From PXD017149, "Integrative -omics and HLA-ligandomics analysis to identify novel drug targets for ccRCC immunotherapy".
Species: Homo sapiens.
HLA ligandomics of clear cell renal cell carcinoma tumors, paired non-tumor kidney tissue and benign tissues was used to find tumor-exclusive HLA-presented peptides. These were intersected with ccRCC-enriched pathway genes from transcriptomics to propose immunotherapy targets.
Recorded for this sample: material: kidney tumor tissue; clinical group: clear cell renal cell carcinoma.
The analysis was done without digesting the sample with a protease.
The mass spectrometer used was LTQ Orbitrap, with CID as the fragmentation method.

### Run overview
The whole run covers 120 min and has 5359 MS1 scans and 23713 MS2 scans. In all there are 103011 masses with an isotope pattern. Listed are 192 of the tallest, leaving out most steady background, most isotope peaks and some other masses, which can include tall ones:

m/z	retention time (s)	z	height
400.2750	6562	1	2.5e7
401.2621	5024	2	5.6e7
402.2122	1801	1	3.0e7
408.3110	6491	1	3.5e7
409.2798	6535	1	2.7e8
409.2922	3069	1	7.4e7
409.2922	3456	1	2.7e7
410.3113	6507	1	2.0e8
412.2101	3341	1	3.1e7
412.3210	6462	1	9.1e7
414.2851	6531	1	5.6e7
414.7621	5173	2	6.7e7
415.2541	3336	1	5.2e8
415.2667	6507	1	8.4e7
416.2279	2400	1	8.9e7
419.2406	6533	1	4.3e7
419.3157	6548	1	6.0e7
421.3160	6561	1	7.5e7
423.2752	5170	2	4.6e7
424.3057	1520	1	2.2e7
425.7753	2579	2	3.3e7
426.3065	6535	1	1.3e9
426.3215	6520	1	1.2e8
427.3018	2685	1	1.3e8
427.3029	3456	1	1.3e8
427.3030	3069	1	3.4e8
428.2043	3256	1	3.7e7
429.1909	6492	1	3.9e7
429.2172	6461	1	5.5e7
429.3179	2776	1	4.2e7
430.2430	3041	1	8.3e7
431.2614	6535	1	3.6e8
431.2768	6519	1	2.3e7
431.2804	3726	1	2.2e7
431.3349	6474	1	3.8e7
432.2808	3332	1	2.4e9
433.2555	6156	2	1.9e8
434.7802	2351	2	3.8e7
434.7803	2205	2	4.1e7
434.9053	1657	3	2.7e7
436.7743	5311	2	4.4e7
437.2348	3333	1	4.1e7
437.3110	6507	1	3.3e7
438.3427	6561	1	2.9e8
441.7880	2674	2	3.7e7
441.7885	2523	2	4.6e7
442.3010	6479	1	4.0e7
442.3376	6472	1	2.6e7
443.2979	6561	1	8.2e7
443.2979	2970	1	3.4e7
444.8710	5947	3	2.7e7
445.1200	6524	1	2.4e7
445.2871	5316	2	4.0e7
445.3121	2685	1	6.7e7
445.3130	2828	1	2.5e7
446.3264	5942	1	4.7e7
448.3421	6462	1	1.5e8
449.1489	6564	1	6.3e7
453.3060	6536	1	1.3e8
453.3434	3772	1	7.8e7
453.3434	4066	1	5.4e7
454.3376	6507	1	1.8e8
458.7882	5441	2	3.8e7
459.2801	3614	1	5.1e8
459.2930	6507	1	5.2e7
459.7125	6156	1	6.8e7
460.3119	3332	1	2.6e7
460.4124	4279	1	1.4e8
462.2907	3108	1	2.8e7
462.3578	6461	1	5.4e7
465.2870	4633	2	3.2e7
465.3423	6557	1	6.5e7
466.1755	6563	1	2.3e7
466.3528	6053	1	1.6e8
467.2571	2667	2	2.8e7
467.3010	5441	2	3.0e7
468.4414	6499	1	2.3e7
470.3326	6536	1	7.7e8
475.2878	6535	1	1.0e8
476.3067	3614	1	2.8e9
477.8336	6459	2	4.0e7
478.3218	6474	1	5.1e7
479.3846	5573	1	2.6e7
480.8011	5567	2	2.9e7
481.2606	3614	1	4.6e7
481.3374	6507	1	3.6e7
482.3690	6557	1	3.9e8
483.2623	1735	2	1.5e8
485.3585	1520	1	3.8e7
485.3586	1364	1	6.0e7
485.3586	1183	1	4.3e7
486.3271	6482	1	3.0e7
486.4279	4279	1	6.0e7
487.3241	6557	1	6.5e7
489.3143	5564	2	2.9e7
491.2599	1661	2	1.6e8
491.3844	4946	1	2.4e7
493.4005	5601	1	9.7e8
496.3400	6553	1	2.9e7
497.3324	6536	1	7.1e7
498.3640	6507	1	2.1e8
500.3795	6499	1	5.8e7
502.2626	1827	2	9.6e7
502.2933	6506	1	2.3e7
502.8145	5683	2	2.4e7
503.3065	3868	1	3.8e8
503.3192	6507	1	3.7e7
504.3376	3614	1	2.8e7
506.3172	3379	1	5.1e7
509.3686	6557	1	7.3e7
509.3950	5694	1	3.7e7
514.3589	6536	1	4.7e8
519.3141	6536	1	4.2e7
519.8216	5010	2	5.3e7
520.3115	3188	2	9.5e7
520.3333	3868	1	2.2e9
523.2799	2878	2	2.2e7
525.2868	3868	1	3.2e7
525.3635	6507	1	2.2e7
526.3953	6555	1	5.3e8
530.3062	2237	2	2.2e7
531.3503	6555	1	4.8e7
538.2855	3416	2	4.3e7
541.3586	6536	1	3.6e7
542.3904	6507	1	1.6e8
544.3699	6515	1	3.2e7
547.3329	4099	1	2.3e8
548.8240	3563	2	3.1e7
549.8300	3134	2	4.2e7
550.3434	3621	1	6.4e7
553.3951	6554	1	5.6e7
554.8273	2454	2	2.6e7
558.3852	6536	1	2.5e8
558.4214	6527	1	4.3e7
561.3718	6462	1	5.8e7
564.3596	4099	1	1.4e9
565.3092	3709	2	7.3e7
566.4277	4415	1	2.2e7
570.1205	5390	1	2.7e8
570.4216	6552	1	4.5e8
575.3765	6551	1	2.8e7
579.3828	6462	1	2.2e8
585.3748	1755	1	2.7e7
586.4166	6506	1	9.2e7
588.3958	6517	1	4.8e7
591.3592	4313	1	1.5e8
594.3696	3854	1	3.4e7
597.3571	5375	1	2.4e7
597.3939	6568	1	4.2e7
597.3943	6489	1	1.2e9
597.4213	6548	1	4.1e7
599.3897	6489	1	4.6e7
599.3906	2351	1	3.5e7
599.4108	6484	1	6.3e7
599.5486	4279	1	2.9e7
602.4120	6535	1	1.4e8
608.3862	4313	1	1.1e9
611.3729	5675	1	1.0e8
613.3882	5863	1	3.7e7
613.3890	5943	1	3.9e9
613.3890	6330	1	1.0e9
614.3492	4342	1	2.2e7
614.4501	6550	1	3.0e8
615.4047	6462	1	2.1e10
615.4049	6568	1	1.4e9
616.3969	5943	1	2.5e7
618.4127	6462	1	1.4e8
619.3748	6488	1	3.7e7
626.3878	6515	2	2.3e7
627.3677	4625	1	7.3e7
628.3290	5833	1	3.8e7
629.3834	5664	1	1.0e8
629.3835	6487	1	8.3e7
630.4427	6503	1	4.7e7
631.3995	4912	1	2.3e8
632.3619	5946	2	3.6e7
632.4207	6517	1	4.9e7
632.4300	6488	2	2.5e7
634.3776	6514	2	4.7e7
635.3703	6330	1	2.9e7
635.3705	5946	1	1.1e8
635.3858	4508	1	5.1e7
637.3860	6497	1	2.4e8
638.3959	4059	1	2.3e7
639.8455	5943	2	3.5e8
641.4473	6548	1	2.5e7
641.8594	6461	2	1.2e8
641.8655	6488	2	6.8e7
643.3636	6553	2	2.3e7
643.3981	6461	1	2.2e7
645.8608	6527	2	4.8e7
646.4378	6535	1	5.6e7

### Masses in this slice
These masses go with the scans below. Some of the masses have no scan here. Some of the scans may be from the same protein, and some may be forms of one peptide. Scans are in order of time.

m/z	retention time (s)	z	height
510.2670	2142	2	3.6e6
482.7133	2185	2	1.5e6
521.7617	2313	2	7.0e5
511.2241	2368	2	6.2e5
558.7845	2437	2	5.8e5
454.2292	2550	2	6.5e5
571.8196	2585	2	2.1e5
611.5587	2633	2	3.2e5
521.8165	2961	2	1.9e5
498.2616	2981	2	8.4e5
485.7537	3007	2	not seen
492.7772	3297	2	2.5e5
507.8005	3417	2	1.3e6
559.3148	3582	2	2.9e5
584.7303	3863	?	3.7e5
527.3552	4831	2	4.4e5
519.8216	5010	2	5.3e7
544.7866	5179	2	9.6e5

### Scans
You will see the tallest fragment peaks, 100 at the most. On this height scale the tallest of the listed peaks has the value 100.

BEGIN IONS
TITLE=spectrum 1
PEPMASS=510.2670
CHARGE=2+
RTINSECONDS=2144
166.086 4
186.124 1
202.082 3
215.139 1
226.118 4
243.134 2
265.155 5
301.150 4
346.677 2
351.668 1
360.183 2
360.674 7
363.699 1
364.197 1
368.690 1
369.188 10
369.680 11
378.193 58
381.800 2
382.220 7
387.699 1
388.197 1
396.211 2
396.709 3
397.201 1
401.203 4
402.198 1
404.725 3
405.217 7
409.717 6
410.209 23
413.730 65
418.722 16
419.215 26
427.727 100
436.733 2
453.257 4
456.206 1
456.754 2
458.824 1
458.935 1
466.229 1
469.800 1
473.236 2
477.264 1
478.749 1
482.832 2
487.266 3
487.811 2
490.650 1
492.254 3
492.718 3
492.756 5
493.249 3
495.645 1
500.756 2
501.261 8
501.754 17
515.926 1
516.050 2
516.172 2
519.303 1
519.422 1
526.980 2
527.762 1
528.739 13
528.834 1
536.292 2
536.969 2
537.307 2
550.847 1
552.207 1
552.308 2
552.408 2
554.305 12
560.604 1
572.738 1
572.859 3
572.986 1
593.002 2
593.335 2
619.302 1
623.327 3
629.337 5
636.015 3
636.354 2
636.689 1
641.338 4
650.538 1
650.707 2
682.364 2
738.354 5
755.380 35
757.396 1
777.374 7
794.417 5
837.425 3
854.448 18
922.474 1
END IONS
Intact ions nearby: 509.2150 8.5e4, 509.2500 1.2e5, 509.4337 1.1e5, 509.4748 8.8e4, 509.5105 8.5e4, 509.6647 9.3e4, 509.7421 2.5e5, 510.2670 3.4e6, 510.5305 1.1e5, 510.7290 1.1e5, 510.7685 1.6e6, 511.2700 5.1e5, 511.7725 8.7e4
Peak labels: 166.086 (y1 +F), 265.155 (y2 +V), 466.229 (y4 +SN), 794.417 (y7 +RAT), 922.474 (y8 +Q), 226.118 (b2 +PQ), 382.220 (b3 +R), 453.257 (b4 +A), 554.305 (b5 +T), 641.338 (b6 +S), 755.380 (b7 +N), 378.193 (b7²⁺), 854.448 (b8 +V), 427.727 (b8²⁺), 536.292 (b5-H2O), 623.327 (b6-H2O), 738.354 (b7-NH3), 369.188 (b7-H2O²⁺), 369.680 (b7-NH3²⁺), 837.425 (b8-NH3), 418.722 (b8-H2O²⁺), 419.215 (b8-NH3²⁺), 501.261 (precursor-H2O²⁺), 501.754 (precursor-NH3²⁺), 202.082 (internal SN), 301.150 (internal SNV), 402.198 (internal TSNV)
Rank 1: PQRATSNVF
Posterior probability: 99%

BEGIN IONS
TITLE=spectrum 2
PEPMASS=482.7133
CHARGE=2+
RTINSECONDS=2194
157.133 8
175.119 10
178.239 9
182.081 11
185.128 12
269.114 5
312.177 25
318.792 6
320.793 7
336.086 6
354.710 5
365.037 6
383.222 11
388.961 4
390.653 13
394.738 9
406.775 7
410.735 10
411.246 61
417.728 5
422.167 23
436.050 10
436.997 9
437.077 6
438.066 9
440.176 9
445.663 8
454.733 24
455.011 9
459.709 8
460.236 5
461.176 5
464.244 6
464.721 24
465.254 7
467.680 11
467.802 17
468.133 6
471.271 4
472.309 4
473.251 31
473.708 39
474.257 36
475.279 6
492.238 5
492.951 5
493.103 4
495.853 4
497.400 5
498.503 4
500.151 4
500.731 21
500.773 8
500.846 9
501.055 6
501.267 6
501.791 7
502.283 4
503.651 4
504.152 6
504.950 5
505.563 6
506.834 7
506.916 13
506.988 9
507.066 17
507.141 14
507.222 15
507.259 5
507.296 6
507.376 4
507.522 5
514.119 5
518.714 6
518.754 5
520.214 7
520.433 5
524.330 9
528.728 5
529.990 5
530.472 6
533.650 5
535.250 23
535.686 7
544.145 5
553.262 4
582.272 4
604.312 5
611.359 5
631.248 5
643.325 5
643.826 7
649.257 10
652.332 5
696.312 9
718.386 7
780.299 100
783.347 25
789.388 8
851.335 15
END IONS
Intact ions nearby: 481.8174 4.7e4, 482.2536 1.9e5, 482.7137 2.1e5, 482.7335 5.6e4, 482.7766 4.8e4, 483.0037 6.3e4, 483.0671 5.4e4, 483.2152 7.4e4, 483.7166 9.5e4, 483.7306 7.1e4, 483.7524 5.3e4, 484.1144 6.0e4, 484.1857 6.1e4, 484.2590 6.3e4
Peak labels: 182.081 (y1 +Y), 269.114 (y2 +S), 520.214 (y5 +HGG), 649.257 (y6 +E), 780.299 (y7 +M), 390.653 (y7²⁺), 851.335 (y8 +A), 185.128 (b2 +LA), 582.272 (b5 +MEH), 696.312 (b7 +GG), 783.347 (b8 +S), 631.248 (y6-H2O), 157.133 (a2), 473.708 (precursor-H2O²⁺)
Rank 1: LAMEHGGSY
Posterior probability: 99%

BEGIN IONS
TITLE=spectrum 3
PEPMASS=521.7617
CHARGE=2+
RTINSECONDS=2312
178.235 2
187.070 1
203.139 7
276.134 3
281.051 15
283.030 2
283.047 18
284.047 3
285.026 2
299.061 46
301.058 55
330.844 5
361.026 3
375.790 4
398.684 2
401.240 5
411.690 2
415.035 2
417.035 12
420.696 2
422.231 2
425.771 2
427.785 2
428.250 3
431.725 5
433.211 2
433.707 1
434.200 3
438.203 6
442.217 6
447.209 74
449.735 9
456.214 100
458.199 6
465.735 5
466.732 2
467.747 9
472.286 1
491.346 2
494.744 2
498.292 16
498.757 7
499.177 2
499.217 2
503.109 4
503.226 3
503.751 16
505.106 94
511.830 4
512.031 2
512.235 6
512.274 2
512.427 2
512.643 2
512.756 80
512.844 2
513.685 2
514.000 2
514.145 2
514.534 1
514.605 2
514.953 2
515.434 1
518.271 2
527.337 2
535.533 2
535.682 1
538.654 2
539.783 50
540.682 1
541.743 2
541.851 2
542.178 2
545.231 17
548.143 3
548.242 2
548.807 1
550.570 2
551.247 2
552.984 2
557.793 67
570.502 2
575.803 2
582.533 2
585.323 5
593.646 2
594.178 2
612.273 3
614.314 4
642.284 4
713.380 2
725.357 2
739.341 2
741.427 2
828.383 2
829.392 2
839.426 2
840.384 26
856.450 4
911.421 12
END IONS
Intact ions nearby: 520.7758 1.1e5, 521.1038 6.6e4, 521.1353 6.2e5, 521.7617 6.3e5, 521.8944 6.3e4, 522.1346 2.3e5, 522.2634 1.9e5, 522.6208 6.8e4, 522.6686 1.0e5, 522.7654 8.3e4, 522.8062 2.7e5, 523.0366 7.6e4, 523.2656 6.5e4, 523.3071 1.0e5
Peak labels: 203.139 (y2 +AL), 401.240 (y4 +PT), 498.292 (y5 +P), 585.323 (y6 +S), 741.427 (y7 +R), 856.450 (y8 +D), 187.070 (b2 +GE), 458.199 (b4 +DR), 545.231 (b5 +S), 642.284 (b6 +P), 739.341 (b7 +P), 840.384 (b8 +T), 420.696 (b8²⁺), 911.421 (b9 +A), 456.214 (b9²⁺), 839.426 (y8-NH3), 411.690 (b8-H2O²⁺), 447.209 (b9-H2O²⁺), 512.756 (precursor-H2O²⁺)
Rank 1: GEDRSPPTAL
Posterior probability: 99%

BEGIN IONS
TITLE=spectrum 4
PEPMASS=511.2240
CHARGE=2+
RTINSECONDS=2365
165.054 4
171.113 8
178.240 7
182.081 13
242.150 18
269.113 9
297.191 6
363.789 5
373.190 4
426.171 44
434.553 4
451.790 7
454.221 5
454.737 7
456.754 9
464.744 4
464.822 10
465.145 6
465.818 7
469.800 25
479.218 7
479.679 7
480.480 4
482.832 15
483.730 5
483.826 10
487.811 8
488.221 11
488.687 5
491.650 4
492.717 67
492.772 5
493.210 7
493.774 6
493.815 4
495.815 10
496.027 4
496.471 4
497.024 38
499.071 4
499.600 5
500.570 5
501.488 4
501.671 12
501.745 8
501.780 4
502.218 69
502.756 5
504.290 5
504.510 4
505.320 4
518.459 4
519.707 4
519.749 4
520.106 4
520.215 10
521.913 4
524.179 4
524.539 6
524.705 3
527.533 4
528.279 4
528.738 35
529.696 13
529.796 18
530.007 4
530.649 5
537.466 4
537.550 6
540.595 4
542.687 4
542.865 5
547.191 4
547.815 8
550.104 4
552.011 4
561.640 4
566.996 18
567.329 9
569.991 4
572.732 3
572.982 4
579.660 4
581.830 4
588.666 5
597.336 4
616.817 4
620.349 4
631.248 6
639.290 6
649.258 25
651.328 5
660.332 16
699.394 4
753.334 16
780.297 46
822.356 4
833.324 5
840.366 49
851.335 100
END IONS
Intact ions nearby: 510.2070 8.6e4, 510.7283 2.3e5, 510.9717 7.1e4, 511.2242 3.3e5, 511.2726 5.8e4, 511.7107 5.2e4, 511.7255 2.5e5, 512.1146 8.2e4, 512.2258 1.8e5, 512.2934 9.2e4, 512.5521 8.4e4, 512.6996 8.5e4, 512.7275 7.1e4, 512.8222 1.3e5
Relative to scan 2, the neutral mass is about 57.02 Da heavier. Recurring here: scan 2's y1, y2, y5, y6, y7 and y8. Shifted by that mass: that scan's b2 to 242.150 (b3 here), b5 to 639.290 (b6 here), b7 to 753.334 (b8 here), b8 to 840.366 (b9 here).
Peak labels: 182.081 (y1 +Y), 269.113 (y2 +S), 520.215 (y5 +HGG), 649.258 (y6 +E), 780.297 (y7 +M), 851.335 (y8 +A), 426.171 (y8²⁺), 171.113 (b2 +GL), 242.150 (b3 +A), 373.190 (b4 +M), 639.290 (b6 +EH), 753.334 (b8 +GG), 840.366 (b9 +S), 631.248 (y6-H2O), 833.324 (y8-H2O), 822.356 (b9-H2O), 502.218 (precursor-H2O²⁺)
Rank 1: GLAMEHGGSY
Posterior probability: 99%

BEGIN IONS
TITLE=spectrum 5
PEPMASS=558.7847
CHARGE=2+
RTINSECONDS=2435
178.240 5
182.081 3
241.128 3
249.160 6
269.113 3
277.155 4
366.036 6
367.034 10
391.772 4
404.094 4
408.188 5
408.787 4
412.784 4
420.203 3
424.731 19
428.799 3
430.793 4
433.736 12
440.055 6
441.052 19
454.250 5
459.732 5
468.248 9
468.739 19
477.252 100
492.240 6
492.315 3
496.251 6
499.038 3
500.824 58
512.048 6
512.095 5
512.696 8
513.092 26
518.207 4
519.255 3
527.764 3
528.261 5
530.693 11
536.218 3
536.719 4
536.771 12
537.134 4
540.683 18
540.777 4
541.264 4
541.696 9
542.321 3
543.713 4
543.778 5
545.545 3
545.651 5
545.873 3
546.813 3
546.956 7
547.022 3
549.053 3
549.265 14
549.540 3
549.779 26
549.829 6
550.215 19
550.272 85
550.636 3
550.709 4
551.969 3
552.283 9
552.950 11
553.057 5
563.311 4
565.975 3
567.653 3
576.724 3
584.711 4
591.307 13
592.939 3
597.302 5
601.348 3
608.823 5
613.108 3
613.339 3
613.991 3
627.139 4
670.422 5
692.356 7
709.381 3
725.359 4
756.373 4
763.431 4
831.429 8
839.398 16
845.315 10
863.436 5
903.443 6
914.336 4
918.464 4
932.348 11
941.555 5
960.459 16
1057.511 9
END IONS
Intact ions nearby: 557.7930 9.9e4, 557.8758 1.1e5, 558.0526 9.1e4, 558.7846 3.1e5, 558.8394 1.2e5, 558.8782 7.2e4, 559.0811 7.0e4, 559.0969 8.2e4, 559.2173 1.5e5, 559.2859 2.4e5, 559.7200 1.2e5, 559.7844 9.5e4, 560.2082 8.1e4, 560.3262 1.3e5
Peak labels: 182.081 (y1 +Y), 269.113 (y2 +S), 756.373 (y6), 903.443 (y7 +F), 960.459 (y8 +G), 492.240 (b4), 591.307 (b5 +V), 692.356 (b6 +T), 424.731 (b7²⁺ +R), 468.248 (b8²⁺ +S), 408.188 (y3-NH3), 831.429 (b7-NH3), 918.464 (b8-NH3), 459.732 (b8-NH3²⁺), 563.311 (a5), 549.779 (precursor-H2O²⁺), 550.272 (precursor-NH3²⁺)
Rank 1: RGFMVTRSY
Posterior probability: 99%

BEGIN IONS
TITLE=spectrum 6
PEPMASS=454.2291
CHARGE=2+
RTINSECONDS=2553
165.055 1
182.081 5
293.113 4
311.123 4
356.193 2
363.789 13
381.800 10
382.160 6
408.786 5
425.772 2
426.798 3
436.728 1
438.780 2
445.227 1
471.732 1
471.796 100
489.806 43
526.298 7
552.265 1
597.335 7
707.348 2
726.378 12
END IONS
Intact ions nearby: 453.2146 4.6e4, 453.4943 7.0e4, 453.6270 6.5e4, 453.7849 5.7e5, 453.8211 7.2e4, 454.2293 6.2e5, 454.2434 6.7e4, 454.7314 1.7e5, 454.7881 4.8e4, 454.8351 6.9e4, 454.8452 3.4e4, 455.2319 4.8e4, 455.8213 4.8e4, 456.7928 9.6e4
Peak labels: 182.081 (y1 +Y), 311.123 (y2 +E), 382.160 (y3 +A), 552.265 (y5 +VA), 356.193 (b3 +VQQ), 526.298 (b5 +VA), 597.335 (b6 +A), 726.378 (b7 +E), 293.113 (y2-H2O), 445.227 (precursor-H2O²⁺)
Rank 1: VQQVAAEY
Posterior probability: 98%

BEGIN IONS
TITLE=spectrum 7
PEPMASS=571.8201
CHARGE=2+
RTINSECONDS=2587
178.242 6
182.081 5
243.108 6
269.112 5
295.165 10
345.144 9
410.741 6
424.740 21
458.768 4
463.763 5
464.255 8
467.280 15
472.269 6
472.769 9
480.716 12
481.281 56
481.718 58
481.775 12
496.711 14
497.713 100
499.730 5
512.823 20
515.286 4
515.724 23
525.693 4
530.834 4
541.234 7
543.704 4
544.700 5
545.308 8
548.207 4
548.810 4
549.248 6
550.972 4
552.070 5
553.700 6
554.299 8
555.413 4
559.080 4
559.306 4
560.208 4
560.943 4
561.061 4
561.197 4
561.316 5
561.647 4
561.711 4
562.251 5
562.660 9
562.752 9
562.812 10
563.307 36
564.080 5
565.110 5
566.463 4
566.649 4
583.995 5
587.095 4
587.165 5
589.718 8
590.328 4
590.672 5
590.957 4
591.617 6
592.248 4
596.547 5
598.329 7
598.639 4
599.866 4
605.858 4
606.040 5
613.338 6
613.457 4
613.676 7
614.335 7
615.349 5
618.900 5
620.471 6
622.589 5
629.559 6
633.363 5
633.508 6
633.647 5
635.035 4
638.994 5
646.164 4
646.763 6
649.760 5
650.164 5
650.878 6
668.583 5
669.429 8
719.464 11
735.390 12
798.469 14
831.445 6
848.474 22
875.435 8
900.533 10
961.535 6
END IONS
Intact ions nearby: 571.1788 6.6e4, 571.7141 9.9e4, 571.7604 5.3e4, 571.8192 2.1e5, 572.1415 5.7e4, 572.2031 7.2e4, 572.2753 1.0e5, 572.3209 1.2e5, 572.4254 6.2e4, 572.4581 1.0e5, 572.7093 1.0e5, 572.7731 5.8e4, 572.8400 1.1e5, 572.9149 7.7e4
Peak labels: 182.081 (y1 +Y), 295.165 (y2 +L), 545.308 (y4 +HI), 900.533 (y7 +KNL), 243.108 (b2 +NQ), 598.329 (b5 +KNL), 735.390 (b6 +H), 848.474 (b7 +I), 424.740 (b7²⁺), 481.281 (b8²⁺ +L), 831.445 (b7-NH3), 472.769 (b8-NH3²⁺), 562.812 (precursor-H2O²⁺), 563.307 (precursor-NH3²⁺)
Rank 1: NQKNLHILY
Posterior probability: 95%

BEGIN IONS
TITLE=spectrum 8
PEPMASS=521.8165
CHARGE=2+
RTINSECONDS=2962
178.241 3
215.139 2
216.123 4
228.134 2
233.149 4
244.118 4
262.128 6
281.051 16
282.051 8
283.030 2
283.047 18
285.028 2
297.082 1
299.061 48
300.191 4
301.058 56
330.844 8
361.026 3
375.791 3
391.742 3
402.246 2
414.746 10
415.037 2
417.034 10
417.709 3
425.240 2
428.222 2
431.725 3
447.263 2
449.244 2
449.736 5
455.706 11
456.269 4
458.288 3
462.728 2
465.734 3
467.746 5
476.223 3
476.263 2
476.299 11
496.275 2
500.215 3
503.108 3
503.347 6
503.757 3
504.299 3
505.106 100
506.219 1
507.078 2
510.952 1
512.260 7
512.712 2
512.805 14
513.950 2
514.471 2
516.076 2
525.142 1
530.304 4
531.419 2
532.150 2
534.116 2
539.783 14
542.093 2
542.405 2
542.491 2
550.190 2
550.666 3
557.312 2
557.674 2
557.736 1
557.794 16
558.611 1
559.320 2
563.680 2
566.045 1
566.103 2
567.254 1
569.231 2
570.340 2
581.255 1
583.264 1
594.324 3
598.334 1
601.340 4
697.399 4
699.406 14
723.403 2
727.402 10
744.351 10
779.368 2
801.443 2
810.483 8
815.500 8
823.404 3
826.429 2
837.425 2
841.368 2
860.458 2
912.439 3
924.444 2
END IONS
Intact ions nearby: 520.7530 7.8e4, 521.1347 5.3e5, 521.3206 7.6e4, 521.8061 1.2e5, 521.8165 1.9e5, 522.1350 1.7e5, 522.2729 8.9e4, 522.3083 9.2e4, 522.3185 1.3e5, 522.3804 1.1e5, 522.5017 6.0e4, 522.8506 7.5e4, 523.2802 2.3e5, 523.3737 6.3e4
Peak labels: 233.149 (y2 +TL), 815.500 (y7), 228.134 (b2 +VQ), 598.334 (b5 +KNQ), 697.399 (b6 +V), 810.483 (b7 +L), 456.269 (b8²⁺ +T), 215.139 (y2-H2O), 447.263 (b8-H2O²⁺), 570.340 (a5)
Rank 1: VQKNQVLTL
Posterior probability: 90%

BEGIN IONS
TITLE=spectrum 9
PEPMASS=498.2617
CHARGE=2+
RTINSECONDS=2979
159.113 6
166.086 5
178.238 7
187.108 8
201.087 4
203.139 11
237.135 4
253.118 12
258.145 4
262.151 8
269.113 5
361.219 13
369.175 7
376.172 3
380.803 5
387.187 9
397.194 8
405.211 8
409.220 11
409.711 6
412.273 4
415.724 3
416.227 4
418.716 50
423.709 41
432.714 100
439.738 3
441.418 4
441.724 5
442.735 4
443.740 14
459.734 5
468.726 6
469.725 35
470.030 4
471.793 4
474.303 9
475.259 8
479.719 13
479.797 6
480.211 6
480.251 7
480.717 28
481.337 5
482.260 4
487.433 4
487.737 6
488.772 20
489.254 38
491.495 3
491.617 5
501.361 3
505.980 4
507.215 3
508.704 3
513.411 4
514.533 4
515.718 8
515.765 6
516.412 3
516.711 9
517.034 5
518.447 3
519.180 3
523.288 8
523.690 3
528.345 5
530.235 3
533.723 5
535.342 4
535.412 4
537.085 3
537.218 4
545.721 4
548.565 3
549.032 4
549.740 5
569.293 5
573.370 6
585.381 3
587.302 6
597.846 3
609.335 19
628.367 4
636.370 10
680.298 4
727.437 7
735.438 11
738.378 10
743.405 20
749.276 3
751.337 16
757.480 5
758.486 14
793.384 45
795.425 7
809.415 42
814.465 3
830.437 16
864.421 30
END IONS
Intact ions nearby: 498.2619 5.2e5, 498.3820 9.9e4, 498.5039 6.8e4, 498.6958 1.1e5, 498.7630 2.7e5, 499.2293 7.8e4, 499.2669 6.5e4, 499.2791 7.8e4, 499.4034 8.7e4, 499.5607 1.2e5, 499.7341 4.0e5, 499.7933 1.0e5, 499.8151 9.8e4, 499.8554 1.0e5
Peak labels: 166.086 (y1 +F), 253.118 (y2 +S), 409.220 (y3 +R), 609.335 (y5 +IS), 738.378 (y6 +E), 809.415 (y7 +A), 405.211 (y7²⁺), 187.108 (b2 +SV), 258.145 (b3 +A), 387.187 (b4 +E), 587.302 (b6 +IS), 743.405 (b7 +R), 830.437 (b8 +S), 415.724 (b8²⁺), 369.175 (b4-H2O), 482.260 (b5-H2O), 569.293 (b6-H2O), 159.113 (a2), 489.254 (precursor-H2O²⁺)
Rank 1: SVAEISRSF
Posterior probability: 99%

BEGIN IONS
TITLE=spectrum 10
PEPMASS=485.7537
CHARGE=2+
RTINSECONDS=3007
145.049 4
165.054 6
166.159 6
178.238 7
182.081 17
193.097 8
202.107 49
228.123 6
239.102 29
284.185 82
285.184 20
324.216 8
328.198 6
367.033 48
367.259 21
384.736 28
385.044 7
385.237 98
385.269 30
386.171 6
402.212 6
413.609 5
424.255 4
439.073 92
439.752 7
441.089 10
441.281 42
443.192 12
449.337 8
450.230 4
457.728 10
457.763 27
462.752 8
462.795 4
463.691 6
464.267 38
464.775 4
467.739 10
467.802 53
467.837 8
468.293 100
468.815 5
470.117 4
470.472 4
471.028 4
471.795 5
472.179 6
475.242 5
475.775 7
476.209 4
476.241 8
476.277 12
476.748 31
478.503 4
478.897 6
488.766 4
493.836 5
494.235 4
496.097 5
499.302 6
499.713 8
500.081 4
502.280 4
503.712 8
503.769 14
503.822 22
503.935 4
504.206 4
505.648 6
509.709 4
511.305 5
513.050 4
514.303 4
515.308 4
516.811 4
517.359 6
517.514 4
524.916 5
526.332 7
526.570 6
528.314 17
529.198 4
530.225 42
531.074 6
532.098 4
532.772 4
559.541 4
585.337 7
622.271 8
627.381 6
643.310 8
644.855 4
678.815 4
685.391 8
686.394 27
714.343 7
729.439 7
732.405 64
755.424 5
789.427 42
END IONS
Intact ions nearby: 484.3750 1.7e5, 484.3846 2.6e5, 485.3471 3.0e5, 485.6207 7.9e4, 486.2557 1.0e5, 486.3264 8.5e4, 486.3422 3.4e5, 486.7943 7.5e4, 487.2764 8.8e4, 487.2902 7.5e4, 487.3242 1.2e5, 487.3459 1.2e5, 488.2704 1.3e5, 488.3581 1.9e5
Peak labels: 182.081 (y1 +Y), 239.102 (y2 +G), 386.171 (y3 +F), 443.192 (y4 +G), 530.225 (y5 +S), 643.310 (y6 +L), 714.343 (y7 +A), 328.198 (b3 +KQA), 441.281 (b4 +L), 528.314 (b5 +S), 585.337 (b6 +G), 732.405 (b7 +F), 789.427 (b8 +G), 424.255 (b4-NH3), 476.748 (precursor-H2O²⁺)
Rank 1: KQALSGFGY
Posterior probability: 99%

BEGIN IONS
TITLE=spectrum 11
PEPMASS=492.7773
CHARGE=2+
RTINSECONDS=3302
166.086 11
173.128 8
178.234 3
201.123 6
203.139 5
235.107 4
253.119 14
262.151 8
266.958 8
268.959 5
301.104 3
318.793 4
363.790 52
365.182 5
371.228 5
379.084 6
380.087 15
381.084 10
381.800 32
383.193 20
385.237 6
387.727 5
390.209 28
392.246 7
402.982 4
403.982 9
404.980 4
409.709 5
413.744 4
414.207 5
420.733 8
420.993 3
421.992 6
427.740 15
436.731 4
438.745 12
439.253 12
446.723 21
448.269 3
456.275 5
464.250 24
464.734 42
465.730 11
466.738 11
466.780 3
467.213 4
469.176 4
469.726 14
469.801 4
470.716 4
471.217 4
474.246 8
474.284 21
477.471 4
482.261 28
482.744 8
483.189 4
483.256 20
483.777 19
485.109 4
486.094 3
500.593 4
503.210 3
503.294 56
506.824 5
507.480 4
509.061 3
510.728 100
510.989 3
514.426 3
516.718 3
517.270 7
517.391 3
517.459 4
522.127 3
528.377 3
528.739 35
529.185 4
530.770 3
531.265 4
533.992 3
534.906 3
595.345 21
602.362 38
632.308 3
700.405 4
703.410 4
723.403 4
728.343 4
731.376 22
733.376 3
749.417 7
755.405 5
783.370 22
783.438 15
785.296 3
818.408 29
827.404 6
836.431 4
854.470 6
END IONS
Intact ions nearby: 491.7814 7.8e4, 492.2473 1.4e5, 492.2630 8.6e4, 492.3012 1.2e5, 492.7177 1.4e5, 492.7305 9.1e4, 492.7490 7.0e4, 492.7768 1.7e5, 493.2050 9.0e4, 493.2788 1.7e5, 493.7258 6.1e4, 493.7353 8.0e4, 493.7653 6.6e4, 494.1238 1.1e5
Peak labels: 262.151 (y2 +SR), 390.209 (y3 +Q), 503.294 (y4 +I), 602.362 (y5 +V), 703.410 (y6 +T), 387.727 (y7²⁺ +A), 383.193 (b4), 482.261 (b5 +V), 595.345 (b6 +I), 723.403 (b7 +Q), 365.182 (b4-H2O), 464.250 (b5-H2O), 483.777 (precursor-H2O²⁺), 371.228 (internal VATV)
Rank 1: (pyro)-QVATVIQSR
Posterior probability: 99%
Likely also present: TVKGMDVSF (2+), giving 166.086 (y1), 201.123 (b2), 253.119 (y2), 467.213 (y4), 632.308 (b6), 731.376 (b7), 783.370 (y7), 818.408 (b8)

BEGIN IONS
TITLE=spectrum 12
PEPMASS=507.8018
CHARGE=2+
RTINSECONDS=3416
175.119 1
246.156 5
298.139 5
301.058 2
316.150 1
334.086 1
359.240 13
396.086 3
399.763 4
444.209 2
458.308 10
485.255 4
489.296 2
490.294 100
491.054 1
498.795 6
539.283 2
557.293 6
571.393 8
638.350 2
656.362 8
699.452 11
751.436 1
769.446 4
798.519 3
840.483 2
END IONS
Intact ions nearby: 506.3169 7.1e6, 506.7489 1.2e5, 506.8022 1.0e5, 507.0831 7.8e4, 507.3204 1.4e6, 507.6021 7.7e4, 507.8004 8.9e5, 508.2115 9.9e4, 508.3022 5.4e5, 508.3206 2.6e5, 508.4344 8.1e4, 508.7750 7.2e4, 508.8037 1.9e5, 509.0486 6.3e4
Peak labels: 175.119 (y1 +R), 246.156 (y2 +A), 359.240 (y3 +I), 458.308 (y4 +V), 571.393 (y5 +L), 699.452 (y6 +Q), 798.519 (y7 +V), 399.763 (y7²⁺), 316.150 (b3 +DTV), 444.209 (b4 +Q), 557.293 (b5 +L), 656.362 (b6 +V), 769.446 (b7 +I), 840.483 (b8 +A), 298.139 (b3-H2O), 539.283 (b5-H2O), 638.350 (b6-H2O), 751.436 (b7-H2O), 498.795 (precursor-H2O²⁺)
Rank 1: DTVQLVIAR
Posterior probability: 99%

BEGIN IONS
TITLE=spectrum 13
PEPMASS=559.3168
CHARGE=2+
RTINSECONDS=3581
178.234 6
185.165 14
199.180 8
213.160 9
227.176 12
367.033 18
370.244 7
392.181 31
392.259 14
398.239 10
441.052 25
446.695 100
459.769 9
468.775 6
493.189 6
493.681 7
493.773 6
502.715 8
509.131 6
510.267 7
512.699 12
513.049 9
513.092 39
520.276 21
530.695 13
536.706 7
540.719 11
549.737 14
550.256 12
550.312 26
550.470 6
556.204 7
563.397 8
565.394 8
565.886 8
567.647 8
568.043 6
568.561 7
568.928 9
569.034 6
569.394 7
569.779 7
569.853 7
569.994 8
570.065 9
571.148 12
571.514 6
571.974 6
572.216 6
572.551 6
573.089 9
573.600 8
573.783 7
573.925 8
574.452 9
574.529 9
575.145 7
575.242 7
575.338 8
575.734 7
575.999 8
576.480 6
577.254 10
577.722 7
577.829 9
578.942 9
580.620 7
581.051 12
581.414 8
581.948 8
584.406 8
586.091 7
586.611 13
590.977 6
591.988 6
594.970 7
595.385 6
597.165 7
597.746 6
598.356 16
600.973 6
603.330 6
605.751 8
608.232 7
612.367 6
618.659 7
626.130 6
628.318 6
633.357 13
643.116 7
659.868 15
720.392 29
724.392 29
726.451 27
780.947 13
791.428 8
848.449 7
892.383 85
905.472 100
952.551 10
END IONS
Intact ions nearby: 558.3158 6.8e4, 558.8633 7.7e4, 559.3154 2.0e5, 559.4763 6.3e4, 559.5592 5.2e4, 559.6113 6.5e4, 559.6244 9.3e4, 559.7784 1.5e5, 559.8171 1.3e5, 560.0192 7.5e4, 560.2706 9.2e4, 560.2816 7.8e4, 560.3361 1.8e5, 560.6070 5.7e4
Peak labels: 392.181 (y3 +PEF), 520.276 (y4 +K), 633.357 (y5 +L), 720.392 (y6 +S), 791.428 (y7 +A), 848.449 (y8 +G), 905.472 (y9 +G), 213.160 (b2 +LV), 398.239 (b5 +GGA), 598.356 (b7 +SL), 726.451 (b8 +K), 952.551 (b10 +PE), 493.773 (y10-H2O²⁺), 185.165 (a2), 370.244 (a5), 550.312 (precursor-H2O²⁺)
Rank 1: LVGGASLKPEF
Posterior probability: 99%

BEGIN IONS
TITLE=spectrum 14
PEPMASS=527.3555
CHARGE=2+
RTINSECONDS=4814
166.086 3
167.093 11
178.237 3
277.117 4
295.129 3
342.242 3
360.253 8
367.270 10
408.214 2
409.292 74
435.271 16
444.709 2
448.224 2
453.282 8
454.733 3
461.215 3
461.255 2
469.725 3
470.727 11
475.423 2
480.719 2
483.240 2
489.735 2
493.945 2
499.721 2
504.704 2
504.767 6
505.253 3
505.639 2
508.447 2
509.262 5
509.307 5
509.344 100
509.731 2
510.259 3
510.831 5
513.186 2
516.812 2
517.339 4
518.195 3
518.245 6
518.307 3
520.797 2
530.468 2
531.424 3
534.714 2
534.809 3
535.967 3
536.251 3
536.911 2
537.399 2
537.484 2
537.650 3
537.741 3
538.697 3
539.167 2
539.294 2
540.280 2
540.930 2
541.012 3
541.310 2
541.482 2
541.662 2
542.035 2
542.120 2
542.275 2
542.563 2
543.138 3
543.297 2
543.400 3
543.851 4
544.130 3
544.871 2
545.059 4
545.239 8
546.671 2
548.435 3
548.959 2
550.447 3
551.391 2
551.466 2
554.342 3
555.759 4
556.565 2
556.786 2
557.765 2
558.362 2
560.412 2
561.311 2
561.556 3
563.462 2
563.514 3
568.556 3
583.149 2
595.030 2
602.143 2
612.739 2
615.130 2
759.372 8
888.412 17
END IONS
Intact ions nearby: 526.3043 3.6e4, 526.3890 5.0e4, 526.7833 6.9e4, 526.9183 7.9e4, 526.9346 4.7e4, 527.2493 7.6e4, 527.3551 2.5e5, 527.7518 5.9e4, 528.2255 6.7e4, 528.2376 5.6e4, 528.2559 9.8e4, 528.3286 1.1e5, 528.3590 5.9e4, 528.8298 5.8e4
Peak labels: no assignments
Rank 1: no peptide assigned

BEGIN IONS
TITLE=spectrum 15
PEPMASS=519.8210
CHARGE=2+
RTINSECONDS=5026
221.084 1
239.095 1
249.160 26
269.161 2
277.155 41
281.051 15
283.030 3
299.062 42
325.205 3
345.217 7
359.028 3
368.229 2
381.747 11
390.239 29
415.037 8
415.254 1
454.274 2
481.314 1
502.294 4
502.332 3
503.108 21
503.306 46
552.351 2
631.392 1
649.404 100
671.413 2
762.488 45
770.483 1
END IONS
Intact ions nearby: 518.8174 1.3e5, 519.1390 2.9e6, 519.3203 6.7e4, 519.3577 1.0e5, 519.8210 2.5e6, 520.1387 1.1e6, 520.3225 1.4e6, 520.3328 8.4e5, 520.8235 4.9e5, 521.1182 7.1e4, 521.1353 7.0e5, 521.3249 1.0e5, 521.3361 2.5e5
Peak labels: 269.161 (y2 +HI), 368.229 (y3 +V), 481.314 (y4 +I), 552.351 (y5 +A), 649.404 (y6 +P), 325.205 (y6²⁺), 762.488 (y7 +L), 381.747 (y7²⁺), 277.155 (b2 +YL), 390.239 (b3 +L), 671.413 (b6 +PAI), 770.483 (b7 +V), 454.274 (b8²⁺ +H), 249.160 (a2)
Rank 1: YLLPAIVHI
Posterior probability: 99%

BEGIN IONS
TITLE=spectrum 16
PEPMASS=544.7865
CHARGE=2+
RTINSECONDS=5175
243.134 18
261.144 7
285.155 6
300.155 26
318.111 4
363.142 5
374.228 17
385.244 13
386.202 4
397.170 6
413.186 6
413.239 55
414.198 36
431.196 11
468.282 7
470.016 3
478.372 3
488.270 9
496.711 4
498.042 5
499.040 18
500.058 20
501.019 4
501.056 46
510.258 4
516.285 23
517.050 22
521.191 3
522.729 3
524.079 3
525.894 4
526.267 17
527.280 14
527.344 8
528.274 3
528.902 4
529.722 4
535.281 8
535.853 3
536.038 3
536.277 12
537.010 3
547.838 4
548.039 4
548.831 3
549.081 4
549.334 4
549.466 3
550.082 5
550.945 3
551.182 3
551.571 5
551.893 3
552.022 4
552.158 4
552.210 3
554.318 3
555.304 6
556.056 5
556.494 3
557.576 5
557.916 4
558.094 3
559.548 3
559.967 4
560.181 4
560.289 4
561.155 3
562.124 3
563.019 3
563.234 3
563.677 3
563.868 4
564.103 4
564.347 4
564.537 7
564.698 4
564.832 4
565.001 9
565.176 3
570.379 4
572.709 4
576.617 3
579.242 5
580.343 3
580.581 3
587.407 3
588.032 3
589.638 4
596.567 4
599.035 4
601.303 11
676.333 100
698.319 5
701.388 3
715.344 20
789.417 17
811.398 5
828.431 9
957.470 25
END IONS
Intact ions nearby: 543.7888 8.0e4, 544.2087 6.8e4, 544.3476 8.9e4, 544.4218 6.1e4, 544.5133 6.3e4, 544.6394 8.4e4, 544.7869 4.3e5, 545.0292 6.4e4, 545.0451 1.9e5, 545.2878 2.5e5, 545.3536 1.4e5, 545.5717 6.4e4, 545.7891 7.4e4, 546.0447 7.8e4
Peak labels: 261.144 (y2 +EL), 374.228 (y3 +I), 488.270 (y4 +N), 676.333 (y6 +MG), 789.417 (y7 +I), 300.155 (b3 +GEI), 413.239 (b4 +I), 601.303 (b6 +MG), 715.344 (b7 +N), 828.431 (b8 +I), 957.470 (b9 +E), 243.134 (y2-H2O), 527.280 (y5-H2O), 526.267 (b5-H2O), 698.319 (b7-NH3), 811.398 (b8-NH3), 385.244 (a4), 536.277 (precursor-NH3²⁺), 285.155 (internal GNI), 414.198 (internal GNIE)
Rank 1: GEIIMGNIEL
Posterior probability: 99%

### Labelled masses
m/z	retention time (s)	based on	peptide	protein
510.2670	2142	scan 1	PQRATSNVF	MYL9 (or a close relative)
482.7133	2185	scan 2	LAMEHGGSY	PLVAP
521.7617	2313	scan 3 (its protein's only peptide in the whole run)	GEDRSPPTAL	MKNK1 (rests on one peptide)
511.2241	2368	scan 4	GLAMEHGGSY	PLVAP
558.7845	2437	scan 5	RGFMVTRSY	SERPINH1
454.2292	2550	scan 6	VQQVAAEY	DDX5
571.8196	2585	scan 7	NQKNLHILY	RASSF6
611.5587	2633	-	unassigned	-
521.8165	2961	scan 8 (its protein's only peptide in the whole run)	VQKNQVLTL	TPMT (rests on one peptide)
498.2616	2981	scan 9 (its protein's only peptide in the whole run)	SVAEISRSF	UBE4A (rests on one peptide)
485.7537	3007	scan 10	KQALSGFGY	PDCD6
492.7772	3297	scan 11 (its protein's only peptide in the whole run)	(pyro)-QVATVIQSR	VPS35 (rests on one peptide)
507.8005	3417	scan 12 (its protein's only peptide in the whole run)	DTVQLVIAR	MPDZ (rests on one peptide)
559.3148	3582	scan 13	LVGGASLKPEF	TPI1
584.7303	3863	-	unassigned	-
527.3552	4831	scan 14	unassigned	-
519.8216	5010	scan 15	YLLPAIVHI	DDX5 (or a close relative)
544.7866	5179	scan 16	GEIIMGNIEL	DDX3X (or a close relative)

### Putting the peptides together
- Scans 2 and 4: 2 peptides of Plasmalemma vesicle-associated protein (PLVAP, Q9BX97). These scans cover residues 2-11 of its 442 residues.
- Scans 6 and 15: 2 peptides of Probable ATP-dependent RNA helicase DDX5 (DDX5, P17844). These scans cover residues 148-156 and 183-190 of its 614 residues. 1 of the peptides could also come from a close relative.